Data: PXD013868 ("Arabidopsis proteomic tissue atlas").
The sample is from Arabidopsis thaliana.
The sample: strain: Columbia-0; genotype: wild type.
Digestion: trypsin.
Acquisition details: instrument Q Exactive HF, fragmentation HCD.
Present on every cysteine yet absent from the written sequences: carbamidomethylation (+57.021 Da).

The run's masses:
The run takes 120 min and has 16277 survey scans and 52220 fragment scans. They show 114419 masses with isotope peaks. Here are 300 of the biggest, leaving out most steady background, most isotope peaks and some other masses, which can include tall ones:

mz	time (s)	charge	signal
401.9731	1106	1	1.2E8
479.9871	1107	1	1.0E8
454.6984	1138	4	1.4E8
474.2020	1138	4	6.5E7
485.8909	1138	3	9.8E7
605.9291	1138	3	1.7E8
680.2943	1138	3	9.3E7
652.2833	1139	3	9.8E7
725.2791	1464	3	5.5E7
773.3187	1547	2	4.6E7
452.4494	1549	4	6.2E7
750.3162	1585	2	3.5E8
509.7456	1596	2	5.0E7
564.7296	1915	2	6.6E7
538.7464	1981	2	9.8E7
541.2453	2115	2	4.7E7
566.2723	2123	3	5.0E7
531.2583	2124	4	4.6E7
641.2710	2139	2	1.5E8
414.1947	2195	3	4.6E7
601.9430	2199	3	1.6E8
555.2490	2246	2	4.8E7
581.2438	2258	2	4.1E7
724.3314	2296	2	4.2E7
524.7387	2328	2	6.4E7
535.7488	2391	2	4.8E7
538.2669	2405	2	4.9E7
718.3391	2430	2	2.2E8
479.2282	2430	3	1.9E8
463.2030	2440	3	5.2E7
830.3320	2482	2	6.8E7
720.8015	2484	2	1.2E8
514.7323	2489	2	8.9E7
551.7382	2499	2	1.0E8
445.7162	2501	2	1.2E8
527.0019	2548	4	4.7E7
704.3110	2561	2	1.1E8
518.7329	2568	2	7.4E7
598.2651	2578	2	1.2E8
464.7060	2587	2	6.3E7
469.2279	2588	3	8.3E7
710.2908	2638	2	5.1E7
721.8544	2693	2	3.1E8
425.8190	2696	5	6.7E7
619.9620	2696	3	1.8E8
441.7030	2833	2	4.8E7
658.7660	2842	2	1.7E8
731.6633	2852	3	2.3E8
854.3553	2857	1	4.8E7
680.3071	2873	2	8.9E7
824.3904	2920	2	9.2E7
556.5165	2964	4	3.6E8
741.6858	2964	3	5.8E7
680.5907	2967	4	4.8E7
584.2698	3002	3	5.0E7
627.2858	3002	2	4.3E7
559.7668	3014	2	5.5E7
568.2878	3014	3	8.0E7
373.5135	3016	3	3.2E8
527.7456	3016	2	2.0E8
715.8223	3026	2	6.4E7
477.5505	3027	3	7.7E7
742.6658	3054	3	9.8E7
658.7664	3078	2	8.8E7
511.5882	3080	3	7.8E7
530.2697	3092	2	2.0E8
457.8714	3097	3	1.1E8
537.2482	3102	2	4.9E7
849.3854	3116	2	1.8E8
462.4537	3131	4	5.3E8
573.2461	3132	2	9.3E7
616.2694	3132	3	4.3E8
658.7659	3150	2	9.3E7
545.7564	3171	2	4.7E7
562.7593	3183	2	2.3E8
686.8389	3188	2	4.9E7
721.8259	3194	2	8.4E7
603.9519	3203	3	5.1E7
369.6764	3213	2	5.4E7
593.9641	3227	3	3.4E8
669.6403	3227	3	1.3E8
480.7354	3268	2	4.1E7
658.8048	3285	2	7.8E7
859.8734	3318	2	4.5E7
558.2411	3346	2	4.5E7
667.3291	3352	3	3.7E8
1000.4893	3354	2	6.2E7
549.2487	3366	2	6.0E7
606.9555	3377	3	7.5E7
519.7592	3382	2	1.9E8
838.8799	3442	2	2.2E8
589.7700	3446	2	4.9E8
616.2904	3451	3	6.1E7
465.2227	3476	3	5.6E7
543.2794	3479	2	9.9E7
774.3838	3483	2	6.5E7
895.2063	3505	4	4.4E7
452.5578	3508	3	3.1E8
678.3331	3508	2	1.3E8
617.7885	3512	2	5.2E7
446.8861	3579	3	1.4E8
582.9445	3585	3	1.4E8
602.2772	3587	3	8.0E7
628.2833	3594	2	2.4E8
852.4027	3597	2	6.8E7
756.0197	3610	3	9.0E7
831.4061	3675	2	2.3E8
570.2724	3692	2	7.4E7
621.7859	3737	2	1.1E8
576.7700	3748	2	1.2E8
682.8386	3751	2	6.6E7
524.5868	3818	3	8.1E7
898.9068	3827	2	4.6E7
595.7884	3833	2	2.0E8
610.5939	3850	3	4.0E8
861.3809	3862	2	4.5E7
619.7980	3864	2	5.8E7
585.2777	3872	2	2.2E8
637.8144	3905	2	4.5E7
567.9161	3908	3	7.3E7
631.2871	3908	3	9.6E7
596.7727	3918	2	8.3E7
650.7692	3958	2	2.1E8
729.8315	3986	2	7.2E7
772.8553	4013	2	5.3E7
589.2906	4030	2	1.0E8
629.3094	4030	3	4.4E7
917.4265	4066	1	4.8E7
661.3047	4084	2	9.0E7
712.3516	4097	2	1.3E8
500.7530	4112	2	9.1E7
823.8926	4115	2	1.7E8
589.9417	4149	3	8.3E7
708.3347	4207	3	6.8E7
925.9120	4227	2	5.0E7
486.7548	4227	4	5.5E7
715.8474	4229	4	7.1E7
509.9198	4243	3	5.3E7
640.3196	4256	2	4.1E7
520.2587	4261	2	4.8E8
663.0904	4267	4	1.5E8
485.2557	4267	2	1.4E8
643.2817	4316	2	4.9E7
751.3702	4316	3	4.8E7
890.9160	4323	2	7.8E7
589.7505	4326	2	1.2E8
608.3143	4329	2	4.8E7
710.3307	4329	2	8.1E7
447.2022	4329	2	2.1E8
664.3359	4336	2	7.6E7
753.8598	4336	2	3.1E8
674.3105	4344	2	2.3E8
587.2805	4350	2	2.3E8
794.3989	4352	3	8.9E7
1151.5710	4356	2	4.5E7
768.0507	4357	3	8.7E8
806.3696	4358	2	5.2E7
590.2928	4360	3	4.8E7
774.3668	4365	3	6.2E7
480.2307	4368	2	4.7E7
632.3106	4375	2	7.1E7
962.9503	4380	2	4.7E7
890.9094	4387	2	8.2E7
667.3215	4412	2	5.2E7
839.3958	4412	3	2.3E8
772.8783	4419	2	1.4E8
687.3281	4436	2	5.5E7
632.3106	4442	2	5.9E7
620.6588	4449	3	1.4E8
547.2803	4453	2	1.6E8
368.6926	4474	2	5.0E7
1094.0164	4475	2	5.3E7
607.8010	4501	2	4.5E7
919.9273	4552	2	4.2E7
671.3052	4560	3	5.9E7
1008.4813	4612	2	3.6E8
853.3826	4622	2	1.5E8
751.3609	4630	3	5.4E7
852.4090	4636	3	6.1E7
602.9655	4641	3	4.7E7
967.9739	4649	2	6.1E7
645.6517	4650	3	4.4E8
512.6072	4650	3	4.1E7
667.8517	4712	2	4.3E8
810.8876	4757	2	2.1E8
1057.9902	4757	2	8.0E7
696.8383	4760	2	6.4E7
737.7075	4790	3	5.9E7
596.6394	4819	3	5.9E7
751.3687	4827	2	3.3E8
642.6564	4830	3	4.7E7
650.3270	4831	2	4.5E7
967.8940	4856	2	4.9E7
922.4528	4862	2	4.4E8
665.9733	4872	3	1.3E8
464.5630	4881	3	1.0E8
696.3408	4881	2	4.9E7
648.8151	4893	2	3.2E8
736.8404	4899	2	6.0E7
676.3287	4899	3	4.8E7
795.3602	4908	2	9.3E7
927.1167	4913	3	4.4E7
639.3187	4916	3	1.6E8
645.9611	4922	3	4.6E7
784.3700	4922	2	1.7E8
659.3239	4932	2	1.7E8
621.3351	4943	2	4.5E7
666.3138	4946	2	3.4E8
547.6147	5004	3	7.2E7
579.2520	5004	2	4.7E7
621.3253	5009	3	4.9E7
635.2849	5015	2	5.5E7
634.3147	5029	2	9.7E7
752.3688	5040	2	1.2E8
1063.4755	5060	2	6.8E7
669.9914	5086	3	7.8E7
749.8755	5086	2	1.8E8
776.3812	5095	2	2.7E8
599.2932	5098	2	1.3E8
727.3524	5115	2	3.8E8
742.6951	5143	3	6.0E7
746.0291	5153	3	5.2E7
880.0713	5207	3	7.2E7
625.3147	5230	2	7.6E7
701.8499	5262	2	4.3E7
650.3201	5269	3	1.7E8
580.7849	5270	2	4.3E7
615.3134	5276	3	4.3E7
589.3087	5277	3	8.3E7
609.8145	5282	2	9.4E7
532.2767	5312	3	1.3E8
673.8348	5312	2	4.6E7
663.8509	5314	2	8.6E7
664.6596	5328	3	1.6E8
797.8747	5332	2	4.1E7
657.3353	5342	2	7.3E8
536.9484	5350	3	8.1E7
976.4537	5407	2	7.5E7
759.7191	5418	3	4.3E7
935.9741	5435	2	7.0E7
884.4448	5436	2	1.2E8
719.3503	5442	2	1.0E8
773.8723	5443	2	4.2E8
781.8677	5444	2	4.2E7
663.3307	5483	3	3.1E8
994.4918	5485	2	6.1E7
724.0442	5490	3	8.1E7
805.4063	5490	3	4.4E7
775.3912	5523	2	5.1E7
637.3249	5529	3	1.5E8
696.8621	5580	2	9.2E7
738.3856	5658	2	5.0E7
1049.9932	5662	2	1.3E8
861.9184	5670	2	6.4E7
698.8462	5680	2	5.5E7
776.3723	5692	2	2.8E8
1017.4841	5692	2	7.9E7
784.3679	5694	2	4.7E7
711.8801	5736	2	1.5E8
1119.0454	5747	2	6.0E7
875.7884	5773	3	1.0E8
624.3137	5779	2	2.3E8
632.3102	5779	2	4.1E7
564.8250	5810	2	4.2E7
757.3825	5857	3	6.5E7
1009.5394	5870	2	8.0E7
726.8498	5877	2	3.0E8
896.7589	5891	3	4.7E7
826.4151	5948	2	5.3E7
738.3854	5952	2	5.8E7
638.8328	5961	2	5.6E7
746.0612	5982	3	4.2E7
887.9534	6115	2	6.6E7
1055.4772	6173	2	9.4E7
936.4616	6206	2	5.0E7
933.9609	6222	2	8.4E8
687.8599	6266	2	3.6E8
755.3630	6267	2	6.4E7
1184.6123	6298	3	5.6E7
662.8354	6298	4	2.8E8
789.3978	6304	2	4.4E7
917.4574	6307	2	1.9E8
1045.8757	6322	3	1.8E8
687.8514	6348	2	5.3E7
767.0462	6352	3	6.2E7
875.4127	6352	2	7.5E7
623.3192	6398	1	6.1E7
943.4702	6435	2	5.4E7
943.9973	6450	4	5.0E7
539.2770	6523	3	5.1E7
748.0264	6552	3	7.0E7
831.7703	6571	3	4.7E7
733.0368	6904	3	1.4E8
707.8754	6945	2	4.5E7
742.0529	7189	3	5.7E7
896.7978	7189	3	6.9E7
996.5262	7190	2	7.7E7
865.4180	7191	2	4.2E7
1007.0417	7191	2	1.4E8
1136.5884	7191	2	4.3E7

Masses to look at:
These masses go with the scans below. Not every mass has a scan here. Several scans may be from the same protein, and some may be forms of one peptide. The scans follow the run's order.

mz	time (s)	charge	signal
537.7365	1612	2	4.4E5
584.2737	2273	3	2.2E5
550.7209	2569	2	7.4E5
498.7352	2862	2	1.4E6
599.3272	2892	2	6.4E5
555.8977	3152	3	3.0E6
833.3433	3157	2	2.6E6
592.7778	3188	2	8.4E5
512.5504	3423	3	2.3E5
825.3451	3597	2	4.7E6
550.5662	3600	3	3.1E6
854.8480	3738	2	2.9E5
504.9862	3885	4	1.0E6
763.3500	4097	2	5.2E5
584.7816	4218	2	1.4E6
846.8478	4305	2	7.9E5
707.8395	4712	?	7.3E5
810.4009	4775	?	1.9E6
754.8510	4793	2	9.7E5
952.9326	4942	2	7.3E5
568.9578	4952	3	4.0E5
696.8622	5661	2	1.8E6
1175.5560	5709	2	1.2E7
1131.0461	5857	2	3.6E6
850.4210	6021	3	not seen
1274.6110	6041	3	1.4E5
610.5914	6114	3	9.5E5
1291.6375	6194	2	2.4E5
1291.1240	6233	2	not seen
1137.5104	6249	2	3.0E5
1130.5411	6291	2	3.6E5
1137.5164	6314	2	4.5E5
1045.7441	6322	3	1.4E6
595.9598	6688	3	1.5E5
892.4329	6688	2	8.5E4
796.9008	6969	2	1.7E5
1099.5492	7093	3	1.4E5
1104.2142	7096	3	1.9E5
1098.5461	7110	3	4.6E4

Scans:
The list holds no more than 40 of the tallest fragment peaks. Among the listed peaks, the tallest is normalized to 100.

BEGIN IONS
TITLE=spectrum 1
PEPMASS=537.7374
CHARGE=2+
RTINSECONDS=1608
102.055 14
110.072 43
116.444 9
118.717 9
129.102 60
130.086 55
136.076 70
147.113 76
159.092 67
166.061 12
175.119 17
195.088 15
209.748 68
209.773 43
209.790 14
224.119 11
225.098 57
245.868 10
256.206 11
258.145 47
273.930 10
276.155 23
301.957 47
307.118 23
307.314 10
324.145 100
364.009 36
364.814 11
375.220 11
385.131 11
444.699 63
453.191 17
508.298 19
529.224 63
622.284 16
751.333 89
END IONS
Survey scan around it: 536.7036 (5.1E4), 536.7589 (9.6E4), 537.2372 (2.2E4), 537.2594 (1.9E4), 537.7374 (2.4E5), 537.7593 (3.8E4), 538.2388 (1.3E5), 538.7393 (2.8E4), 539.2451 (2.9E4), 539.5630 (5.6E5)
Peak labels: immonium E (102.055), immonium H (110.072), y1-H2O (129.102), y1-NH3 (130.086), y1 (147.113), immonium W (159.092), y2-H2O (258.145), y2 (276.155), b4^2 (307.118), b2 (324.145), y3 (375.220), y7^2 (444.699), b3 (453.191), p-NH3^2 (529.224), y5 (622.284), y6 (751.333)
Leading candidate: WHECSVEK (99%)
Source protein: Adenylyl-sulfate kinase 1, chloroplastic (APK1, Q43295)

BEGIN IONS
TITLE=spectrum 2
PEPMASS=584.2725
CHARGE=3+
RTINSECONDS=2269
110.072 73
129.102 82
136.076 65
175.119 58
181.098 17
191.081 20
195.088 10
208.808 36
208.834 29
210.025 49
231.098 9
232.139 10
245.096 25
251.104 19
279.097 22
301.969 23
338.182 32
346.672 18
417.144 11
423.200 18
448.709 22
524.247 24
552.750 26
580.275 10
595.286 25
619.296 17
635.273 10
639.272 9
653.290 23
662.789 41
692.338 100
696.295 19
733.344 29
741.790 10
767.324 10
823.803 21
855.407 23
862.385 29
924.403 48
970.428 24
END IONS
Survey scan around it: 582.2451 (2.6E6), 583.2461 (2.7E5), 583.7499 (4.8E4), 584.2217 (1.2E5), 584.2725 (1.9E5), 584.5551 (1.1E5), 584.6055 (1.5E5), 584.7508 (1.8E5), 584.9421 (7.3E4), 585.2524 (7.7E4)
Peak labels: immonium H (110.072), immonium Y (136.076), y1 (175.119), b2 (195.088), TE internal (231.098), DY-CO internal (251.104), DY internal (279.097), y5^2 (346.672), b4 (423.200), b8^2 (448.709), b5 (524.247), y4 (595.286), b6 (653.290), y5 (692.338), y6 (855.407), y7 (970.428)
Leading candidate: HGIDTEKDYPYQER (99%)
Source protein: At1g09850 (XBCP3, Q0WVJ5)

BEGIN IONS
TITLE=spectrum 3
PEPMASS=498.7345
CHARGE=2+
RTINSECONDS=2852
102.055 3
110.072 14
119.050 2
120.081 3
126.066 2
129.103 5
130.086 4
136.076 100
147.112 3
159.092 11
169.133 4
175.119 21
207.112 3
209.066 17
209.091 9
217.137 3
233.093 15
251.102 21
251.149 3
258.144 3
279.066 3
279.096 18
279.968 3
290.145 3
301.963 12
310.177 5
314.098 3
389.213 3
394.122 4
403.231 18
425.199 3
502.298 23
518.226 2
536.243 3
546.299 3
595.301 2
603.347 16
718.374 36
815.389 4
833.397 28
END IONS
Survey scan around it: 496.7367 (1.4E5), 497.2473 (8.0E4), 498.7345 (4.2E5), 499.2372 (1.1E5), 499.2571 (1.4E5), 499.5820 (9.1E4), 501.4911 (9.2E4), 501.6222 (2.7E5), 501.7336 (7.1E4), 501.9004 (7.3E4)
Peak labels: immonium Y (136.076), y1 (175.119), a2 (251.102), b2 (279.096), y2 (290.145), b3 (394.122), y3 (403.231), y4 (502.298), y5 (603.347), y6 (718.374), y7-H2O (815.389), y7 (833.397)
Leading candidate: YDDTVLDR (99%)
Source protein: At3g24040 (Q6NKY9)

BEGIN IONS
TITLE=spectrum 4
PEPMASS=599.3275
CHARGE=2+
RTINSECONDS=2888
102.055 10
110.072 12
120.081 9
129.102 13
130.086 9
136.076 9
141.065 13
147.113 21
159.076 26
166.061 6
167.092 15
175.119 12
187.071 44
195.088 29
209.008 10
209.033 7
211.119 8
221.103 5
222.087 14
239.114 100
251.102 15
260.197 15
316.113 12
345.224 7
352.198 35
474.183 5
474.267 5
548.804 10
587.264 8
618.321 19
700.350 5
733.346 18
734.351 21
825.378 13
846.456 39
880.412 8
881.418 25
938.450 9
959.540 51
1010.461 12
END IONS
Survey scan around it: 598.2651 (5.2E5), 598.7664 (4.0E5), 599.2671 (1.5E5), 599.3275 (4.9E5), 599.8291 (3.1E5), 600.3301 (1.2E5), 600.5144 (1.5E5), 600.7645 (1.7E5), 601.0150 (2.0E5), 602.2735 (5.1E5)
Peak labels: immonium E (102.055), immonium H (110.072), y1-H2O (129.102), y1-NH3 (130.086), y1 (147.113), a2 (211.119), b2-H2O (221.103), b2 (239.114), y2 (260.197), b3 (352.198), SEEQ internal (474.183), y9^2 (548.804), b7 (825.378), y7 (846.456), b8 (938.450), y8 (959.540)
Leading candidate: THISEEQILK (99%)
Source protein: At1g75300 (At1g75300, Q9FRM1)
Probable second peptide in the scan: GEEFDGSEAVR [z=2] - y1 (175.119), b2 (187.071), b3 (316.113), y3 (345.224), y4 (474.267), y6 (618.321), y7 (733.346), y8 (880.412)

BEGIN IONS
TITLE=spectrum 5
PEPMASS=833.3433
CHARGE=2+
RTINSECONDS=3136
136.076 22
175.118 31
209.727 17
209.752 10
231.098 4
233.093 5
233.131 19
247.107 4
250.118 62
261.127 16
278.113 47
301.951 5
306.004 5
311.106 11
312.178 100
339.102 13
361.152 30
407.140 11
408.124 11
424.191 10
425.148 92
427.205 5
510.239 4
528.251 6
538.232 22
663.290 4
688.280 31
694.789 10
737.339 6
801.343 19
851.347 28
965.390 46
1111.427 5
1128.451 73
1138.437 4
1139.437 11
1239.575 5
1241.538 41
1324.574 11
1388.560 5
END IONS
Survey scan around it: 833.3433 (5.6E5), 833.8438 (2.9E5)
Peak labels: immonium Y (136.076), y1 (175.118), M(+15.99)I-CO internal (233.131), a2 (250.118), M(+15.99)I internal (261.127), b2 (278.113), YM(+15.99) internal (311.106), y2 (312.178), b3-CH4SO (361.152), b3-H2O (407.140), b3-NH3 (408.124), YM(+15.99)I internal (424.191), b3 (425.148), y3 (427.205), y4-H2O (510.239), y4 (528.251), b4 (538.232), y5 (688.280), y10^2 (694.789), p-CH4SO^2 (801.343), y6 (851.347), y7 (965.390), y8-NH3 (1111.427), y8 (1128.451), b8 (1138.437), y9 (1241.538), y10-CH4SO (1324.574), y10 (1388.560)
Leading candidate: NYM(+15.99)IYNYCTDHR (99%)
Source protein: Xyloglucan endotransglucosylase/hydrolase protein 24 (XTH24, P24806)

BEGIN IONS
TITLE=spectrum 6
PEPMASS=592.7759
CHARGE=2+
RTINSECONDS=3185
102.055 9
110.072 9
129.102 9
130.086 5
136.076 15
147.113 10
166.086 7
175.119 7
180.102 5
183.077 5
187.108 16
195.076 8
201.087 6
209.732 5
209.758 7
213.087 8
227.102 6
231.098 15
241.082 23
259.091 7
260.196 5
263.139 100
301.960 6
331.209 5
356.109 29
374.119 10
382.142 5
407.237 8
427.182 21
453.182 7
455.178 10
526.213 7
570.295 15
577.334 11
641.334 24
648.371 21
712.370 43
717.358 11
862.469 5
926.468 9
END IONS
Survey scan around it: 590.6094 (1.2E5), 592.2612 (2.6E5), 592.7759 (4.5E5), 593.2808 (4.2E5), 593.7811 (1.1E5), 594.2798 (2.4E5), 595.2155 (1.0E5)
Peak labels: a1 (102.055), y1-H2O (129.102), y1-NH3 (130.086), immonium Y (136.076), y1 (147.113), a2 (231.098), b2-H2O (241.082), b2 (259.091), y2 (260.196), b3-H2O (356.109), b3 (374.119), AYM(+15.99) internal (382.142), y3 (407.237), AAYM(+15.99) internal (453.182), b4-H2O (455.178), b5-H2O (526.213), y4 (570.295), y5-CH4SO (577.334), y5 (641.334), y6-CH4SO (648.371), y6 (712.370), y8-CH4SO (862.469), y8 (926.468)
Leading candidate: EEDVAAYM(+15.99)IK (90%)
Source protein: At1g75300 (At1g75300, Q9FRM1)

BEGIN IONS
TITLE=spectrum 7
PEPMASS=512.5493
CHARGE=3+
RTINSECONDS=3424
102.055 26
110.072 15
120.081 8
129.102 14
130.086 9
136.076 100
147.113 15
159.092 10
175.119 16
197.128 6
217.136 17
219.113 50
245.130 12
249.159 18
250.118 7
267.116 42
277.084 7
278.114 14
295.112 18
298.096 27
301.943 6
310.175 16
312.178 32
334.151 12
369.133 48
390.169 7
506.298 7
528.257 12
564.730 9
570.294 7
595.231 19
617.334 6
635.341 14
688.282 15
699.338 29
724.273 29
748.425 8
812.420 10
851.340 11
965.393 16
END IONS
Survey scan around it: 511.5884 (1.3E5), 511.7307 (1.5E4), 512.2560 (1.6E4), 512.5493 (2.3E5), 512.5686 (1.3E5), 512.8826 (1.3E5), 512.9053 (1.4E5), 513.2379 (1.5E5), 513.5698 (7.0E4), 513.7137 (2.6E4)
Relative to scan 5, the neutral mass is about 130.05 Da lighter. The peaks in common include that scan's y1, y2, y4, y5, y6 and y7.
Peak labels: immonium H (110.072), immonium Y (136.076), y1 (175.119), a2 (267.116), b2 (295.112), y2 (312.178), y4 (528.257), y8^2 (564.730), y5 (688.282), y6 (851.340), y7 (965.393)
Leading candidate: YMIYNYCTDHR (99%)
Source protein: Xyloglucan endotransglucosylase/hydrolase protein 24 (XTH24, P24806)

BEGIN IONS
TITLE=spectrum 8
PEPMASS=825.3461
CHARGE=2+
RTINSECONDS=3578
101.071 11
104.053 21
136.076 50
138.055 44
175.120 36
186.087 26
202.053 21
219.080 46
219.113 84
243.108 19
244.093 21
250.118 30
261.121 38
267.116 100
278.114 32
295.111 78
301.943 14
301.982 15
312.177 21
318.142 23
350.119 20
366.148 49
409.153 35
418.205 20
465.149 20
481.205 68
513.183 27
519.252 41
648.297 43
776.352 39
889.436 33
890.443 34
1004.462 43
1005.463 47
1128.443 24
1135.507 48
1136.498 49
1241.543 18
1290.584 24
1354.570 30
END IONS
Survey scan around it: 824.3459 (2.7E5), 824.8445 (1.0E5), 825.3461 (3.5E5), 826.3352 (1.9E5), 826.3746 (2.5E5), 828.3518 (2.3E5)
Relative to scan 5, this peptide measures about 15.99 Da lighter. Recurring here: scan 5's b2, y1, y2, y8 and y9. Moved by the same mass: that scan's b3 to 409.153.
Peak labels: immonium M (104.053), immonium Y (136.076), y1 (175.120), a2 (250.118), b2 (278.114), y2 (312.177), b3 (409.153), y8 (1128.443), y9 (1241.543), y10-H2O (1354.570)
Leading candidate: NYMIYNYCTDHR (90%)
Source protein: Xyloglucan endotransglucosylase/hydrolase protein 24 (XTH24, P24806)
Probable second peptide in the scan: YMAM(+15.99)MDLQETNER [z=2] - b2 (295.111), b3 (366.148), y3 (418.205), b4 (513.183), y4 (519.252), y5 (648.297), y6 (776.352), y7 (889.436), y8 (1004.462), y9 (1135.507)

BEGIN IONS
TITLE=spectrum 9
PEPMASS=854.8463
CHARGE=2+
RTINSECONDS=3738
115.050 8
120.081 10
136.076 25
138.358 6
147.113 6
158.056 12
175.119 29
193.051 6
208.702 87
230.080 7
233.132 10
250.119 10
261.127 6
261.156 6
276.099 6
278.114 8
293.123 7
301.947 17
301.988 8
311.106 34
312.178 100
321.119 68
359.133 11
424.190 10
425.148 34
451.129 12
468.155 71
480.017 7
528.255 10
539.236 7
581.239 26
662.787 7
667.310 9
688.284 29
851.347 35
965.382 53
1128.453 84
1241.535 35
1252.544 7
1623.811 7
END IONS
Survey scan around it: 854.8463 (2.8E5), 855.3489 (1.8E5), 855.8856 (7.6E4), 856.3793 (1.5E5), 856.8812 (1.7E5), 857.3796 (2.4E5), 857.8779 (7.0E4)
Against scan 5, this peptide measures about 43.01 Da heavier. The peaks in common include scan 5's y1, y2, y4, y5, y6, y7, y8 and y9. Shifted by that mass: scan 5's b2 to 321.119, b3 to 468.155, b4 to 581.239.
Peak labels: immonium Y (136.076), b1 (158.056), y1 (175.119), M(+15.99)I-CO internal (233.132), YN-CO internal (250.119), M(+15.99)I internal (261.127), YN internal (278.114), a2 (293.123), YM(+15.99) internal (311.106), y2 (312.178), b2 (321.119), YM(+15.99)I internal (424.190), YCT internal (425.148), b3-NH3 (451.129), b3 (468.155), y4 (528.255), b4 (581.239), y5 (688.284), y6 (851.347), y7 (965.382), y8 (1128.453), y9 (1241.535)
Leading candidate: (+43.01)-NYM(+15.99)IYNYCTDHR (90%)
Source protein: Xyloglucan endotransglucosylase/hydrolase protein 24 (XTH24, P24806)

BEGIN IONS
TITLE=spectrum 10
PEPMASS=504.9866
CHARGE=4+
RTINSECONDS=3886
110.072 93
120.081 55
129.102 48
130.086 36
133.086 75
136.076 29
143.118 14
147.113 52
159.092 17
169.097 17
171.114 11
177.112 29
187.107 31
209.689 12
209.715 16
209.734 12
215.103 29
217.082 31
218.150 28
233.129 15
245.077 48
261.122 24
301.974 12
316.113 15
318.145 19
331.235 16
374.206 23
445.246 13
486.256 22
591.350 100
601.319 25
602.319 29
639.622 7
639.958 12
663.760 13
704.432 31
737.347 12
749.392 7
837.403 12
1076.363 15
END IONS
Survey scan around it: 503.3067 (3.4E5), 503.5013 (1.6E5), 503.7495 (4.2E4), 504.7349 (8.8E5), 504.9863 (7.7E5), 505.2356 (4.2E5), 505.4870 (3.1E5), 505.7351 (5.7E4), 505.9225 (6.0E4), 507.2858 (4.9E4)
Peak labels: immonium H (110.072), y1-H2O (129.102), y1-NH3 (130.086), immonium Y (136.076), y1 (147.113), a2 (187.107), b2 (215.103), DE-CO internal (217.082), y2 (218.150), PY-CO internal (233.129), DE internal (245.077), PY internal (261.122), DEA internal (316.113), y3 (331.235), LPY internal (374.206), PYLA internal (445.246), y8-NH3^2 (486.256), y5 (591.350), y16^3 (639.622), y16^3 iso1 (639.958), y6 (704.432)
Leading candidate: VDEAEHSMEM(+15.99)HLPYLAK via the M+1 peak (45%); or VDEAEHSM(+15.99)EMHLPYLAK via the M+1 peak (40%)
These differ only in where the modification sits.
Source protein: AmmeMemoRadiSam system protein B (At2g25280, Q9SIR5)

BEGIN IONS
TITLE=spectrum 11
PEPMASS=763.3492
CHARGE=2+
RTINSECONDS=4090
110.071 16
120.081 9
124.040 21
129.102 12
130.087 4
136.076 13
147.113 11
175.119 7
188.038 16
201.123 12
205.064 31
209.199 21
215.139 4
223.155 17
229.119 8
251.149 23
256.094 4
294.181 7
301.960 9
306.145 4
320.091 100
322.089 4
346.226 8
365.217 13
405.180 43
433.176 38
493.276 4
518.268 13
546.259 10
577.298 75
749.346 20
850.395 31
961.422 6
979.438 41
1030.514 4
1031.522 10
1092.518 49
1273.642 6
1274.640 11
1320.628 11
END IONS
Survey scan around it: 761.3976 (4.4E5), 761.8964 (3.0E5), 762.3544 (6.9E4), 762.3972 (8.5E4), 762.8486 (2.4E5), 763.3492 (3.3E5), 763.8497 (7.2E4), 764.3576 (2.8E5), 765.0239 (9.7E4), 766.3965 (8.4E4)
Peak labels: immonium F (120.081), y1-H2O (129.102), y1-NH3 (130.087), y1 (147.113), DI-CO internal (201.123), b2 (205.064), DI internal (229.119), b3-CH4SO (256.094), y2 (294.181), b3 (320.091), y3 (365.217), a4 (405.180), b4 (433.176), b5 (546.259), y5 (577.298), y7 (749.346), y8 (850.395), y9-H2O (961.422), y9 (979.438), y10 (1092.518), y12 (1320.628)
Leading candidate: GM(+15.99)DIIETGDPDAFK via the M+1 peak (99%)
Source protein: AmmeMemoRadiSam system protein B (At2g25280, Q9SIR5)

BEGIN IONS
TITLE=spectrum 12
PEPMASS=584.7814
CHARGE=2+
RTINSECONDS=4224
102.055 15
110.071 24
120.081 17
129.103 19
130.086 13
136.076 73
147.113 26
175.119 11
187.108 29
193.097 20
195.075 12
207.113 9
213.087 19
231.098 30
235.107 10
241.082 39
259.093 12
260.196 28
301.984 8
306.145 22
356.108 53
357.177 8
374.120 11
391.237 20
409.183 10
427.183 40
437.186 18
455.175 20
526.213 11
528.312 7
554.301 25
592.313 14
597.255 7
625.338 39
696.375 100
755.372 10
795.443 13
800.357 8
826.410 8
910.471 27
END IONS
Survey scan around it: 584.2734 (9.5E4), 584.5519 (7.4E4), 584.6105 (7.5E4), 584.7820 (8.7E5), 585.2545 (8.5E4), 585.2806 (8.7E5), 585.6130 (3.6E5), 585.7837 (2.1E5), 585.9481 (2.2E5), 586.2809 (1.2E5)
Against scan 6, this peptide measures about 15.99 Da lighter. The peaks in common include scan 6's b2, b3, y1 and y2. Moved by the same mass: scan 6's y3 to 391.237, y4 to 554.301, y5 to 625.338, y6 to 696.375, y8 to 910.471.
Peak labels: a1 (102.055), y1-H2O (129.103), y1-NH3 (130.086), immonium Y (136.076), y1 (147.113), AY-CO internal (207.113), a2 (231.098), AY internal (235.107), b2-H2O (241.082), b2 (259.093), y2 (260.196), AAY internal (306.145), b3-H2O (356.108), DVAA internal (357.177), b3 (374.120), y3 (391.237), AAYM internal (437.186), b4-H2O (455.175), b5-H2O (526.213), y4 (554.301), b6-H2O (597.255), y5 (625.338), y6 (696.375), y7 (795.443), y8 (910.471)
Leading candidate: EEDVAAYMIK (99%)
Source protein: At1g75300 (At1g75300, Q9FRM1)

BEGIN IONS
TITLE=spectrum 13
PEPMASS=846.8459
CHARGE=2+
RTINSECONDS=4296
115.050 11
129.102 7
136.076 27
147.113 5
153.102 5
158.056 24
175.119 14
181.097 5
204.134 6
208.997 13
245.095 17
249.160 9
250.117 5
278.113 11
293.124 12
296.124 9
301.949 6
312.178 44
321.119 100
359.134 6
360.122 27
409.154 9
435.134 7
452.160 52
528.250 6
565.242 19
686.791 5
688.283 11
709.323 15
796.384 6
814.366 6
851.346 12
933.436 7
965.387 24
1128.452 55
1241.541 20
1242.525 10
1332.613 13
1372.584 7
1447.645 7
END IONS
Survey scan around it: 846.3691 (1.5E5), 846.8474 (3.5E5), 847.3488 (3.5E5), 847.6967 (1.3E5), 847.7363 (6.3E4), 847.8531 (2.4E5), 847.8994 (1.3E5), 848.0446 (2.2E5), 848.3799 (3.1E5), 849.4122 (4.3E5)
Against scan 9, the neutral mass is about 16.00 Da lighter. Recurring here: scan 9's y1, y2, y4, y5, y6, y7, y8 and y9. Moved by the same mass: that scan's b3 to 452.160, b4 to 565.242.
Peak labels: immonium Y (136.076), b1 (158.056), y1 (175.119), YN-CO internal (250.117), YN internal (278.113), a2 (293.124), y2 (312.178), b2 (321.119), b3-NH3 (435.134), b3 (452.160), y4 (528.250), b4 (565.242), y10^2 (686.791), y5 (688.283), y6 (851.346), y7 (965.387), y8 (1128.452), y9 (1241.541), y10 (1372.584)
Leading candidate: (+43.01)-NYMIYNYCTDHR (90%)
Source protein: Xyloglucan endotransglucosylase/hydrolase protein 24 (XTH24, P24806)

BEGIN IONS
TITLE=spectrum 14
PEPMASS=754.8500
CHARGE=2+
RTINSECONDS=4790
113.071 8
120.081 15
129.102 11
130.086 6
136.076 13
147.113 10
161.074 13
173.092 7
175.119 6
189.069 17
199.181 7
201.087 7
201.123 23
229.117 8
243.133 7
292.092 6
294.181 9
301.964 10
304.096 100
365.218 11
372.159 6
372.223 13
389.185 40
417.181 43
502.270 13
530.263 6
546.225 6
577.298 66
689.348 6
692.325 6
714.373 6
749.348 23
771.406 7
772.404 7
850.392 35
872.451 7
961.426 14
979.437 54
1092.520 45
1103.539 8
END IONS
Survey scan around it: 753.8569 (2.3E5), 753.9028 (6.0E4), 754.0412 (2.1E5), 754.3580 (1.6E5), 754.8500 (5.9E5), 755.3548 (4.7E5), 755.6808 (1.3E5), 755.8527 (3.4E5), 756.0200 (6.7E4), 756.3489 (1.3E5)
Peak labels: immonium F (120.081), y1-H2O (129.102), y1-NH3 (130.086), y1 (147.113), a2 (161.074), b2 (189.069), DI-CO internal (201.123), DI internal (229.117), IE internal (243.133), y2 (294.181), b3 (304.096), y3 (365.218), a4 (389.185), b4 (417.181), a5 (502.270), b5 (530.263), y5 (577.298), y6 (692.325), y7 (749.348), y8 (850.392), y9-H2O (961.426), y9 (979.437), y10 (1092.520)
Leading candidate: GMDIIETGDPDAFK (99%)
Source protein: AmmeMemoRadiSam system protein B (At2g25280, Q9SIR5)

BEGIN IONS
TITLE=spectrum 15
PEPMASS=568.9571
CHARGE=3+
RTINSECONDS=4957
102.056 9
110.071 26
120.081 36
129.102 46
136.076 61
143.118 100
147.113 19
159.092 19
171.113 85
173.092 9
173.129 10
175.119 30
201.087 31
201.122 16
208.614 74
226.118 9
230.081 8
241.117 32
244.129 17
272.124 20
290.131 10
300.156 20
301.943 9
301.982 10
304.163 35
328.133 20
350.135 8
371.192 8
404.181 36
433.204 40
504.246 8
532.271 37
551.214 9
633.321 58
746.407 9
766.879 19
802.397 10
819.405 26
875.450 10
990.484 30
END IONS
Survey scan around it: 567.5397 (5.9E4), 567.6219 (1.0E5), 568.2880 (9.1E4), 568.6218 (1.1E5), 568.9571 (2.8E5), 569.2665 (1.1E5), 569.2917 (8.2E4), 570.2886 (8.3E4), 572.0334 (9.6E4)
Peak labels: immonium E (102.056), a2 (143.118), b2 (171.113), TV-CO internal (173.129), y1 (175.119), TV internal (201.122), y2 (304.163), y3 (433.204), y4 (532.271), y5 (633.321), y6 (746.407), y7 (875.450), y8 (990.484)
Leading candidate: VAKTVDTDELTVEER (90%)
Source protein: 14-3-3-like protein GF14 nu (GRF7, Q96300)

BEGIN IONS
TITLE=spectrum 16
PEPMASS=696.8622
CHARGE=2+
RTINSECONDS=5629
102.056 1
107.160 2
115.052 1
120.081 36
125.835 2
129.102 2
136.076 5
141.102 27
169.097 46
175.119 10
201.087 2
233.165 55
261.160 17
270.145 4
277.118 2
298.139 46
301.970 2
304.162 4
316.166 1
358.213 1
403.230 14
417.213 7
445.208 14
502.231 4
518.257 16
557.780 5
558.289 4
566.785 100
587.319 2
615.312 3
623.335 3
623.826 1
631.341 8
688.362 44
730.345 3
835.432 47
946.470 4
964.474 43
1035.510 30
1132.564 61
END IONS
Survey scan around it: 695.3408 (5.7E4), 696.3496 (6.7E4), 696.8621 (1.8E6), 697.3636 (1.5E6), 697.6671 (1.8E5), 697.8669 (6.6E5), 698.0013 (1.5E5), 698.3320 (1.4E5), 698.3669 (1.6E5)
Peak labels: immonium E (102.056), immonium F (120.081), PA-CO internal (141.102), PA internal (169.097), y1 (175.119), AE internal (201.087), a2 (233.165), b2 (261.160), EF internal (277.118), PAE internal (298.139), y2 (304.162), b3 (358.213), y3 (403.230), PAEF internal (445.208), PAEFG internal (502.231), y4 (518.257), y10-H2O^2 (557.780), b5 (558.289), y10^2 (566.785), PAEFGI internal (615.312), y5 (631.341), y6 (688.362), y7 (835.432), y8-H2O (946.470), y8 (964.474), y9 (1035.510), y10 (1132.564)
Leading candidate: FLPAEFGIDVER (99%)
Source protein: At1g75300 (At1g75300, Q9FRM1)

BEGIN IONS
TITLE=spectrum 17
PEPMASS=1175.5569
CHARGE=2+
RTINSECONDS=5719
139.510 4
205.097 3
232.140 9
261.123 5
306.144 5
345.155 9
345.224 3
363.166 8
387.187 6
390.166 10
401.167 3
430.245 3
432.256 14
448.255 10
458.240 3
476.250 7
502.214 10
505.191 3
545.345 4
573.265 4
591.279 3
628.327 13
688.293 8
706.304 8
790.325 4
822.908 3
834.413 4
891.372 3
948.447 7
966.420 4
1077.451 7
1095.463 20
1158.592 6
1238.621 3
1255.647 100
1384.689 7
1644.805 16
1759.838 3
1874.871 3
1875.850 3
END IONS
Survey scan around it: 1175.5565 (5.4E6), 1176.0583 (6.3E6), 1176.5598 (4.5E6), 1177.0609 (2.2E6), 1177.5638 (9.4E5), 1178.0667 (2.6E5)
Peak labels: b2 (205.097), y2 (232.140), PY internal (261.123), b3 (306.144), b4-H2O (345.155), y3 (345.224), b4 (363.166), TGID internal (387.187), PYE internal (390.166), GIDD internal (401.167), y4 (432.256), a5 (448.255), b5-H2O (458.240), b5 (476.250), DPYE internal (505.191), y5 (545.345), b6-H2O (573.265), b6 (591.279), y11^2 (628.327), b7-H2O (688.293), b7 (706.304), y14^2 (822.908), y7 (834.413), b9 (966.420), b10-H2O (1077.451), b10 (1095.463), y10 (1158.592), y11-NH3 (1238.621), y11 (1255.647), y12 (1384.689), y14 (1644.805), y15 (1759.838), y16 (1874.871)
Leading candidate: GFTGIDDPYEPPLNCEISLGR (99%)
Source protein: Adenylyl-sulfate kinase 1, chloroplastic (APK1, Q43295)

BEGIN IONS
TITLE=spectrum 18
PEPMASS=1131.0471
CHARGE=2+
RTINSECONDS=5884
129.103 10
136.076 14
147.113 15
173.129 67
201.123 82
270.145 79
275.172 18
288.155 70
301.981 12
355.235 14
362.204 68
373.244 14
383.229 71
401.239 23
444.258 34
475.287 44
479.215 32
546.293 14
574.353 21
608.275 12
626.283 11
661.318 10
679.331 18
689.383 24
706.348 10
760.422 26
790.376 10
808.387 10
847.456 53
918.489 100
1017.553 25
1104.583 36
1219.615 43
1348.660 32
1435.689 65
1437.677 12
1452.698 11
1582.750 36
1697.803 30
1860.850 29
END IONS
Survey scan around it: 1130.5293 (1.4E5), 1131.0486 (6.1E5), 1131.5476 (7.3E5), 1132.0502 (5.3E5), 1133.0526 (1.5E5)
Peak labels: y1-H2O (129.103), immonium Y (136.076), y1 (147.113), a2 (173.129), b2 (201.123), b3-H2O (270.145), y3 (275.172), b3 (288.155), y4 (362.204), a4 (373.244), b4-H2O (383.229), b4 (401.239), y5 (475.287), SIYD internal (479.215), b5-H2O (546.293), y6 (574.353), b6-H2O (661.318), b6 (679.331), y7 (689.383), y8 (760.422), b7-H2O (808.387), y9 (847.456), y10 (918.489), y11 (1017.553), y12 (1104.583), y13 (1219.615), y14 (1348.660), y15 (1435.689), y16 (1582.750), y18 (1860.850)
Leading candidate: TVSIYDFSEDSVASADVISGAK (99%)
Source protein: Protein transport protein SEC23 A (SEC23A, Q84WV4)

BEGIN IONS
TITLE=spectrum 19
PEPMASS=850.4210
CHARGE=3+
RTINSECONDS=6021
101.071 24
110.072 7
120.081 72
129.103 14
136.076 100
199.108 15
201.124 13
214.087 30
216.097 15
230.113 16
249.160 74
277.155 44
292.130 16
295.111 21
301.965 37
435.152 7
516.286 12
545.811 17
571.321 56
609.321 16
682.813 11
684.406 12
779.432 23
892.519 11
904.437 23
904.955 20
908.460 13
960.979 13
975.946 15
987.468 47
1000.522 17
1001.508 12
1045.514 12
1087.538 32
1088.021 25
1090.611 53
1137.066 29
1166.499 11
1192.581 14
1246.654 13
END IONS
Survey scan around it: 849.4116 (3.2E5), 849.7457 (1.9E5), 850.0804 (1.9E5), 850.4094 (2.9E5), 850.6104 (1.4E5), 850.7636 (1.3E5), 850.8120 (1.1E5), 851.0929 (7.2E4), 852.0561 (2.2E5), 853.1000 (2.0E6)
Peak labels: immonium Q (101.071), immonium F (120.081), y1-H2O (129.103), immonium Y (136.076), b2 (295.111), y10^2 (545.811), y5 (609.321), y7 (779.432), y8 (892.519), y10 (1090.611)
Leading candidate: FM(+15.99)YDKFDTTYQPTIGIDFLSK via the M+3 peak (75%); or FM(+15.99)YDKFDTTYQ(+0.98)PTIGIDFLSK via the M+2 peak (5%)
A deamidated peptide is hard to tell from a heavier isotope of the unmodified one.
Source protein: Ras-related protein RABH1c (RABH1C, Q9SMR4), if the peptide is right

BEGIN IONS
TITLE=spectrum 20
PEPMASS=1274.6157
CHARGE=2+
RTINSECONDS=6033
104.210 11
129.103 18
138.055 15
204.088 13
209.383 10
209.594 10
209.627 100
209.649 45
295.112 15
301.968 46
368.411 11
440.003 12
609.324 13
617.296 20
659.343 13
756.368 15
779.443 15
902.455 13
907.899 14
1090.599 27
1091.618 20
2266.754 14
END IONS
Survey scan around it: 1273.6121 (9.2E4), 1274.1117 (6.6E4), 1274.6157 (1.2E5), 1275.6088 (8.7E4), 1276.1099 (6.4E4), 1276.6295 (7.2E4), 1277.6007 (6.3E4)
Peak labels: y1-H2O (129.103), b2 (295.112), y5 (609.324), y7 (779.443), y10 (1090.599)
Leading candidate: FM(+15.99)YDKFDTTYQPTIGIDFLSK via the M+2 peak (60%)
Source protein: Ras-related protein RABH1c (RABH1C, Q9SMR4), if the peptide is right

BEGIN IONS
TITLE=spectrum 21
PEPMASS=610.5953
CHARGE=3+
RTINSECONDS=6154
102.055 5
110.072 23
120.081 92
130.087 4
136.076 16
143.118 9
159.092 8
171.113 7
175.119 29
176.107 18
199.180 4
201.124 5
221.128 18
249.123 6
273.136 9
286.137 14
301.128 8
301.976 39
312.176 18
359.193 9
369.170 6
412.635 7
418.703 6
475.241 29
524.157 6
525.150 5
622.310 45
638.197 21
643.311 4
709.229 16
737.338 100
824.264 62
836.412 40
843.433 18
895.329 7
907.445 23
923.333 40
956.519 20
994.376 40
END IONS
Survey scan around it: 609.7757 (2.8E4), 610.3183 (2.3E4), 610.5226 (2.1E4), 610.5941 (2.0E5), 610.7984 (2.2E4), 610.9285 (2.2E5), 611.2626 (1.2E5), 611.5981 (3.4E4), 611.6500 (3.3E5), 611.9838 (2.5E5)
Peak labels: -
Leading candidate: unidentified

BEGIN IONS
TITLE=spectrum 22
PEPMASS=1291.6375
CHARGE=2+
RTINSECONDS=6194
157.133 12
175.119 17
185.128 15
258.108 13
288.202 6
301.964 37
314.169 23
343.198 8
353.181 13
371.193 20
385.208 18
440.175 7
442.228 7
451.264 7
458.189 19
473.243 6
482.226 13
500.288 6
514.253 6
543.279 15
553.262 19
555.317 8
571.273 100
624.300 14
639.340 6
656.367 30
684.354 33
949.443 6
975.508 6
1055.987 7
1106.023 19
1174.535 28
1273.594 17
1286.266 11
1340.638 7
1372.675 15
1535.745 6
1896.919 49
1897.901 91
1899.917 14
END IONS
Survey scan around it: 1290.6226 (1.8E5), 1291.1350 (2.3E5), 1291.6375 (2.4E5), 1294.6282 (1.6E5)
Peak labels: a2 (157.133), y1 (175.119), b2 (185.128), AEG internal (258.108), y2 (288.202), b3 (314.169), AEGI internal (371.193), b4 (385.208), y3 (451.264), b5 (514.253), a6 (543.279), b6-H2O (553.262), b6 (571.273), PYTYV internal (624.300), b7 (684.354), y10 (1174.535), y11 (1273.594), y12 (1372.675), y13 (1535.745), y16 (1896.919)
Leading candidate: AIEAEGIPYTYVVSNCSAGFYLR via the M+2 peak (99%)
Source protein: At1g75300 (At1g75300, Q9FRM1)

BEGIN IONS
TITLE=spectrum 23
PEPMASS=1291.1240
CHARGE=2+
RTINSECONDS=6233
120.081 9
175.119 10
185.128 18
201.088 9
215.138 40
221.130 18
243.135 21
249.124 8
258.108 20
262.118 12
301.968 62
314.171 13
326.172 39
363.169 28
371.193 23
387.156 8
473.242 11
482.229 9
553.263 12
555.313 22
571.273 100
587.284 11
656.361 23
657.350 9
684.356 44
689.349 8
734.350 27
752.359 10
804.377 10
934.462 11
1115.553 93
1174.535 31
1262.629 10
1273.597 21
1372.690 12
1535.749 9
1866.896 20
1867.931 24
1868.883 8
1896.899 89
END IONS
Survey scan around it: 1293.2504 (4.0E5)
Peak labels: immonium F (120.081), y1 (175.119), b2 (185.128), AEG internal (258.108), b3 (314.171), SAGF internal (363.169), AEGI internal (371.193), b6-H2O (553.263), b6 (571.273), a7 (656.361), b7 (684.356), y10 (1174.535), y11 (1273.597), y13 (1535.749), y16 (1896.899)
Leading candidate: AIEAEGIPYTYVVSNCSAGFYLR via the M+1 peak (90%)
Source protein: At1g75300 (At1g75300, Q9FRM1)

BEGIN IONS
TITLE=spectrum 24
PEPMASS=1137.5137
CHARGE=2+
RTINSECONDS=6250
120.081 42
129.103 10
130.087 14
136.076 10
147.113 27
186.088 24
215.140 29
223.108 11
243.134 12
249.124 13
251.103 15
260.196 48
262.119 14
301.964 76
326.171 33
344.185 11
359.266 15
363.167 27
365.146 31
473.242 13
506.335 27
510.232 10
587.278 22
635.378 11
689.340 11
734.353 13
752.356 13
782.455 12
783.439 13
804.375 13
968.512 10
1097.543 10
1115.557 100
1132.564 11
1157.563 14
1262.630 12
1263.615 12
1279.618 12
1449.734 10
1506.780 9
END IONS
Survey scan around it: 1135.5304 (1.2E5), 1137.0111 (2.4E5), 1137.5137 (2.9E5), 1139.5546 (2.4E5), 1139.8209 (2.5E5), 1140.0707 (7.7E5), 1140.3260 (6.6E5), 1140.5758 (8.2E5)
Peak labels: immonium F (120.081), y1-H2O (129.103), y1-NH3 (130.087), immonium Y (136.076), y1 (147.113), a2 (223.108), b2 (251.103), y2 (260.196), y3 (359.266), b3 (365.146), y4 (506.335), y5 (635.378)
Leading candidate: SYNAGCNGGLM(+15.99)DYAFEFVIK via the M+2 peak (85%); or SYNAGCN(+0.98)GGLM(+15.99)DYAFEFVIK via the M+1 peak (5%)
A deamidated peptide is hard to tell from a heavier isotope of the unmodified one.
Source protein: At1g09850 (XBCP3, Q0WVJ5)

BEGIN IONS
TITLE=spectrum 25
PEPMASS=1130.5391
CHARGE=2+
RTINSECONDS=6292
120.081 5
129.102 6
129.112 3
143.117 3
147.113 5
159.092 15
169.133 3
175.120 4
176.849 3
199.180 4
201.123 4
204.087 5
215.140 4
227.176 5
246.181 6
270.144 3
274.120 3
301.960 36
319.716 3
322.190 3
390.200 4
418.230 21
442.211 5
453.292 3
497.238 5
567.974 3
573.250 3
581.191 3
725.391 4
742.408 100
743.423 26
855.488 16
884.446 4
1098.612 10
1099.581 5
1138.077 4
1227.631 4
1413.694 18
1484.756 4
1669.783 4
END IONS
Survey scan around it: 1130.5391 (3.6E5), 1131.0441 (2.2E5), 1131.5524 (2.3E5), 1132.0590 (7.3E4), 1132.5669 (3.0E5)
Peak labels: y1-H2O (129.102), y1 (147.113), immonium W (159.092), y2 (246.181), SW internal (274.120), y4 (418.230), b4-H2O (442.211), PNIGD internal (497.238), b5-H2O (573.250), y7-NH3 (725.391), y7 (742.408), y8 (855.488), y10 (1098.612), y11 (1227.631), y13 (1413.694), y14 (1484.756)
Leading candidate: VSWSMANAGEEGWIPNIGDVK (90%)
Source protein: hypothetical protein (AT9943_LOCUS22594, A0A7G2FLI8)

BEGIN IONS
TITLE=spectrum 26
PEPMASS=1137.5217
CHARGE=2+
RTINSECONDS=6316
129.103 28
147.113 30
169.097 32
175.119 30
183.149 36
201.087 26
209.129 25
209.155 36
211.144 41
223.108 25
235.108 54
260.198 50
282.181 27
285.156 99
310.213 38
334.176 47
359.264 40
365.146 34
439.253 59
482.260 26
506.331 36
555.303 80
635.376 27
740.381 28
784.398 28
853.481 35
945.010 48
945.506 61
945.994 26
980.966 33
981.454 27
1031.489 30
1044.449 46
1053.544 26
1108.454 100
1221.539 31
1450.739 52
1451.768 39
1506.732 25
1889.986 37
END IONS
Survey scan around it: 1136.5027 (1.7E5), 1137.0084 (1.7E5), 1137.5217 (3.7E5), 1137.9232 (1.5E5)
Peak labels: y1-H2O (129.103), y1 (147.113), a2 (223.108), y2 (260.198), y3 (359.264), b3 (365.146), y4 (506.331), y5 (635.376), y7 (853.481)
Leading candidate: SYNAGCNGGLM(+15.99)DYAFEFVIK via the M+2 peak (70%); or SYNAGCN(+0.98)GGLM(+15.99)DYAFEFVIK via the M+1 peak (15%)
A deamidated peptide is hard to tell from a heavier isotope of the unmodified one.
Source protein: At1g09850 (XBCP3, Q0WVJ5)

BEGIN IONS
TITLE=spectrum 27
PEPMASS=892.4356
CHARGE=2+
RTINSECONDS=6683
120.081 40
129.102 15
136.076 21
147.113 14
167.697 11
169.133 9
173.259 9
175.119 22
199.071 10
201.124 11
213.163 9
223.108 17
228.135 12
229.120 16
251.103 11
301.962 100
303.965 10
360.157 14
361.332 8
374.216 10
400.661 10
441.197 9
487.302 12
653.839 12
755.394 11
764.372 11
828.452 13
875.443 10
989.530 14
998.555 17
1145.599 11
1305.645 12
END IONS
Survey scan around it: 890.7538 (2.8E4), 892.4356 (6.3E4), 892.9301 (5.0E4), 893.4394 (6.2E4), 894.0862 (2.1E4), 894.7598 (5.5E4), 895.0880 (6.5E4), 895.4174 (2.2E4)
Peak labels: immonium F (120.081), immonium Y (136.076), y1 (175.119), b2-H2O (199.071), y3 (374.216), y4 (487.302), y8 (998.555), y10 (1305.645)
Leading candidate: ESVYCFFQHVLAQR (90%)
Source protein: Retinoblastoma-related protein 1 (RBR1, Q9LKZ3)

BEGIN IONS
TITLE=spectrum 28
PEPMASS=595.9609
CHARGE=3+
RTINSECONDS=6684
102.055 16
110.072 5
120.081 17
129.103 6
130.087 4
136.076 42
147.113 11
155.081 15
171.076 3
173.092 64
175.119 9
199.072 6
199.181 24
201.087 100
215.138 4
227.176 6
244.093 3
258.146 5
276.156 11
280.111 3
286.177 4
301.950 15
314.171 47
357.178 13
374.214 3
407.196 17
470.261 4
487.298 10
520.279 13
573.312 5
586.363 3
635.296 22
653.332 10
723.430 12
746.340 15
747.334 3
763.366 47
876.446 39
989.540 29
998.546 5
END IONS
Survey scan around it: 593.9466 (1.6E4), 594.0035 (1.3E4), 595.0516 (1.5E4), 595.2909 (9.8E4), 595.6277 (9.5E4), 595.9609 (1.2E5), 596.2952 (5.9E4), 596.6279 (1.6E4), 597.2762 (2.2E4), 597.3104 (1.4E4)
Peak labels: a1 (102.055), immonium H (110.072), immonium F (120.081), immonium Y (136.076), y1 (175.119), b2-H2O (199.072), y3 (374.214), y4 (487.298), y9^2 (573.312), y5 (586.363), y10^2 (653.332), y6 (723.430), y8 (998.546)
Leading candidate: ESVYCFFQHVLAQR via the M+2 peak (98%)
Source protein: Retinoblastoma-related protein 1 (RBR1, Q9LKZ3)

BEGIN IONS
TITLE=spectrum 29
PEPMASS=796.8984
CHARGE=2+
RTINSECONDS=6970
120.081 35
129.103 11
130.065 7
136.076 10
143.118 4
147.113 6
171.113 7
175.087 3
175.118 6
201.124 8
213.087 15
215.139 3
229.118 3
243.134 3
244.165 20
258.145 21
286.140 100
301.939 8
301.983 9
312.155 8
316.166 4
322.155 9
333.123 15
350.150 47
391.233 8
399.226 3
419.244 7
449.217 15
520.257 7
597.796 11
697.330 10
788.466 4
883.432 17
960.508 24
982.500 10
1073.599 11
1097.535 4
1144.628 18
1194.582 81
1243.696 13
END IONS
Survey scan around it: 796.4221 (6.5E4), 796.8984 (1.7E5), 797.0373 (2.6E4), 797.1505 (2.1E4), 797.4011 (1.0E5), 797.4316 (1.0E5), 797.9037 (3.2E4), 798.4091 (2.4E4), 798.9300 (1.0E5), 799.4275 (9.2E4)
Peak labels: immonium Y (136.076), GL-CO internal (143.118), GL internal (171.113), y1 (175.118), PD internal (213.087), a3 (258.145), b3 (286.140), PDV internal (312.155), b4 (399.226), y3 (419.244), y10^2 (597.796), y5 (697.330), y7 (883.432), y8 (982.500), y9 (1097.535), y10 (1194.582)
Leading candidate: DGLLPDVSVYDMLR (90%)
Source protein: Transferase (ELT6, A0A1I9LSS3)

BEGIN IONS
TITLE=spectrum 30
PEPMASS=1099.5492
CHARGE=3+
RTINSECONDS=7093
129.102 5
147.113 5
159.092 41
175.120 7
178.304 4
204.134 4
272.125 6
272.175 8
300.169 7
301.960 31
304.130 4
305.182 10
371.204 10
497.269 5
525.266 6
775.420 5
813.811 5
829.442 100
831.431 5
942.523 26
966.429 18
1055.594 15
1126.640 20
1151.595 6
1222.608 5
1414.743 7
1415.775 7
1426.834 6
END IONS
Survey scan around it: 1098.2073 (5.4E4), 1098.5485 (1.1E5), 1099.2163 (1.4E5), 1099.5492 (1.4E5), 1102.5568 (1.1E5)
Peak labels: y1-H2O (129.102), y1 (147.113), immonium W (159.092), y2 (204.134), WL-CO internal (272.175), WL internal (300.169), b3 (304.130), y3 (305.182), WLA internal (371.204), PDQAI internal (525.266), y8 (829.442), y9 (942.523), b10 (966.429), y10 (1055.594), y11 (1126.640)
Leading candidate: TAMTGYAGNVSAEDGADTGVWLALLPDQAITGK via the M+3 peak (90%)
Source protein: Short-chain dehydrogenase/reductase (At5g51030, A0A654G9U4)

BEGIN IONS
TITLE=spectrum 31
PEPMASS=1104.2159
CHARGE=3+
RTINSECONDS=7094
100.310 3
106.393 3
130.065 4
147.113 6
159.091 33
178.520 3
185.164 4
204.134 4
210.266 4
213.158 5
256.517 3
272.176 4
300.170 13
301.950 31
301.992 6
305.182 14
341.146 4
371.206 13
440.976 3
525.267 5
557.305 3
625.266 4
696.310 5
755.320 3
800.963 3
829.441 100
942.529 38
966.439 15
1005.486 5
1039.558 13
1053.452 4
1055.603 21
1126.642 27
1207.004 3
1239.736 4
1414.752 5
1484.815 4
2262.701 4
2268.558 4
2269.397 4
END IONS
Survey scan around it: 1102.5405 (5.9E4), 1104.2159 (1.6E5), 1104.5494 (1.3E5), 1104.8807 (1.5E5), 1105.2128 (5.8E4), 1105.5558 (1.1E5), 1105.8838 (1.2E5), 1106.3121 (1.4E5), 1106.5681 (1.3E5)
Peak labels: y1 (147.113), immonium W (159.091), y2 (204.134), y3 (305.182), PDQ internal (341.146), PDQAI internal (525.267), b6 (625.266), b7 (696.310), y8 (829.441), y9 (942.529), b10 (966.439), b11 (1053.452), y10 (1055.603), y11 (1126.642), y12 (1239.736)
Leading candidate: TAMTGYAGNVSAEDGADTGVW(+15.99)LALLPDQAITGK via the M+1 peak (90%)
Source protein: Short-chain dehydrogenase/reductase (At5g51030, A0A654G9U4)

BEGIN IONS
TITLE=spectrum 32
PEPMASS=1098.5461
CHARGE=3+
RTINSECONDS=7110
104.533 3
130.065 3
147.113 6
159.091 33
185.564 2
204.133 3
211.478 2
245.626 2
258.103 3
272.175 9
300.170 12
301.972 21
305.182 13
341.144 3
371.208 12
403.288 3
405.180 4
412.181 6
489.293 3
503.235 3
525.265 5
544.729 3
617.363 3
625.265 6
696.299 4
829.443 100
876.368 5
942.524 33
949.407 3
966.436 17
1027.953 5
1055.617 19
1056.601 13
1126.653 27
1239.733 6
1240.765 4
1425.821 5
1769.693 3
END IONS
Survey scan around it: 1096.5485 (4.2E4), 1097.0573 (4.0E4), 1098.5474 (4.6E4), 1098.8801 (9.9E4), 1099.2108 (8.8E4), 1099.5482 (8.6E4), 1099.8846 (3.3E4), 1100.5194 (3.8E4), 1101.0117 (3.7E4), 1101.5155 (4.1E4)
Peak labels: y1 (147.113), immonium W (159.091), y2 (204.133), WL-CO internal (272.175), WL internal (300.170), y3 (305.182), PDQ internal (341.144), WLA internal (371.208), b4 (405.180), PDQA internal (412.181), PDQAI internal (525.265), y6 (617.363), b6 (625.265), b7 (696.299), y8 (829.443), y9 (942.524), b10-NH3 (949.407), b10 (966.436), y10 (1055.617), y11 (1126.653), y12 (1239.733), y13 (1425.821)
Leading candidate: TAMTGYAGNVSAEDGADTGVWLALLPDQAITGK (90%)
Source protein: Short-chain dehydrogenase/reductase (At5g51030, A0A654G9U4)

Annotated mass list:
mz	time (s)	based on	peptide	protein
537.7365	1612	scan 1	WHECSVEK	APK1
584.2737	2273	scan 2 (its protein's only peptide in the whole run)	HGIDTEKDYPYQER	XBCP3 (rests on one peptide)
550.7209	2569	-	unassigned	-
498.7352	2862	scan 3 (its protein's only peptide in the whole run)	YDDTVLDR	At3g24040 (Q6NKY9) (rests on one peptide)
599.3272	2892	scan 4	THISEEQILK	At1g75300 (Q9FRM1)
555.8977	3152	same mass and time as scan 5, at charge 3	NYM(+15.99)IYNYCTDHR	XTH24
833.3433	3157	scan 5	NYM(+15.99)IYNYCTDHR	XTH24
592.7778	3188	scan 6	EEDVAAYM(+15.99)IK	At1g75300 (Q9FRM1)
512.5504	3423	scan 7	YMIYNYCTDHR	XTH24
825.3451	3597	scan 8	NYMIYNYCTDHR	XTH24
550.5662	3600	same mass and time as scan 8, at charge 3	NYMIYNYCTDHR	XTH24
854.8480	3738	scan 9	(+43.01)-NYM(+15.99)IYNYCTDHR	XTH24
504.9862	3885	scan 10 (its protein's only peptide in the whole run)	VDEAEHSMEM(+15.99)HLPYLAK via the M+1 peak (site uncertain)	AmmeMemoRadiSam system protein B (Q9SIR5) (rests on one peptide)
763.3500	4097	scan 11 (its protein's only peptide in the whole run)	GM(+15.99)DIIETGDPDAFK via the M+1 peak	AmmeMemoRadiSam system protein B (Q9SIR5) (rests on one peptide)
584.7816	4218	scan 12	EEDVAAYMIK	At1g75300 (Q9FRM1)
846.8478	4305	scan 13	(+43.01)-NYMIYNYCTDHR	XTH24
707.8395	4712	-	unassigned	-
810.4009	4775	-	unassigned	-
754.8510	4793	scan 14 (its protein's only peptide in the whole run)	GMDIIETGDPDAFK	AmmeMemoRadiSam system protein B (Q9SIR5) (rests on one peptide)
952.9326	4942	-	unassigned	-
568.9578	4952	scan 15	VAKTVDTDELTVEER	GRF7
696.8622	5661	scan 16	FLPAEFGIDVER	At1g75300 (Q9FRM1)
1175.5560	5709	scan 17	GFTGIDDPYEPPLNCEISLGR	APK1
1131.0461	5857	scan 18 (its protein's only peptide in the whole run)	TVSIYDFSEDSVASADVISGAK	SEC23A (rests on one peptide)
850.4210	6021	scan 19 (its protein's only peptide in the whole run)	FM(+15.99)YDKFDTTYQPTIGIDFLSK via the M+3 peak (uncertain)	RABH1C, if the peptide is right (rests on one peptide)
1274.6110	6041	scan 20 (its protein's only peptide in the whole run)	FM(+15.99)YDKFDTTYQPTIGIDFLSK via the M+2 peak (uncertain)	RABH1C, if the peptide is right (rests on one peptide)
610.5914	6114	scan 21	unassigned	-
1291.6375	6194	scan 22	AIEAEGIPYTYVVSNCSAGFYLR via the M+2 peak	At1g75300 (Q9FRM1)
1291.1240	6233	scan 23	AIEAEGIPYTYVVSNCSAGFYLR via the M+1 peak	At1g75300 (Q9FRM1)
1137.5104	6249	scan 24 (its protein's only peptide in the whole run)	SYNAGCNGGLM(+15.99)DYAFEFVIK via the M+2 peak	XBCP3 (rests on one peptide)
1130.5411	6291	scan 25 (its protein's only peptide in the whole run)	VSWSMANAGEEGWIPNIGDVK	hypothetical protein (A0A7G2FLI8) (rests on one peptide)
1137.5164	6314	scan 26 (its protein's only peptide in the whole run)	SYNAGCNGGLM(+15.99)DYAFEFVIK via the M+2 peak (uncertain)	XBCP3 (rests on one peptide)
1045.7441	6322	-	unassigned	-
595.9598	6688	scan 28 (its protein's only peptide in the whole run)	ESVYCFFQHVLAQR via the M+2 peak	RBR1 (rests on one peptide)
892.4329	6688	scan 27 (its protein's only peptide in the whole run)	ESVYCFFQHVLAQR	RBR1 (rests on one peptide)
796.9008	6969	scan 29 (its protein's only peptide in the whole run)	DGLLPDVSVYDMLR	ELT6 (rests on one peptide)
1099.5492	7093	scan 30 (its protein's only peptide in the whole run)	TAMTGYAGNVSAEDGADTGVWLALLPDQAITGK via the M+3 peak	Short-chain dehydrogenase/reductase (A0A654G9U4) (rests on one peptide)
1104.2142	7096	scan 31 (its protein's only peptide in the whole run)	TAMTGYAGNVSAEDGADTGVW(+15.99)LALLPDQAITGK via the M+1 peak	Short-chain dehydrogenase/reductase (A0A654G9U4) (rests on one peptide)
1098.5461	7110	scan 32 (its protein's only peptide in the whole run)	TAMTGYAGNVSAEDGADTGVWLALLPDQAITGK	Short-chain dehydrogenase/reductase (A0A654G9U4) (rests on one peptide)

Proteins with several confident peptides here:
- Scans 1 and 17: 2 peptides of Adenylyl-sulfate kinase 1, chloroplastic (APK1, Q43295). These scans cover residues 83-90 and 231-251 of its 276 residues.
- Scans 2, 24 and 26: 2 peptides of At1g09850 (XBCP3, Q0WVJ5). These scans cover residues 176-195 and 197-210 of its 437 residues.
- Scans 4, 6, 12, 16, 22 and 23: 4 peptides of At1g75300 (At1g75300, Q9FRM1). These scans cover residues 109-120, 140-162, 208-217 and 258-267 of its 322 residues.
- Scans 5, 7, 8, 9 and 13: 2 peptides of Xyloglucan endotransglucosylase/hydrolase protein 24 (XTH24, P24806). These scans cover residues 244-255 of its 269 residues.
- Scans 10, 11 and 14: 2 peptides of AmmeMemoRadiSam system protein B (At2g25280, Q9SIR5). These scans cover residues 124-140 and 216-229 of its 291 residues.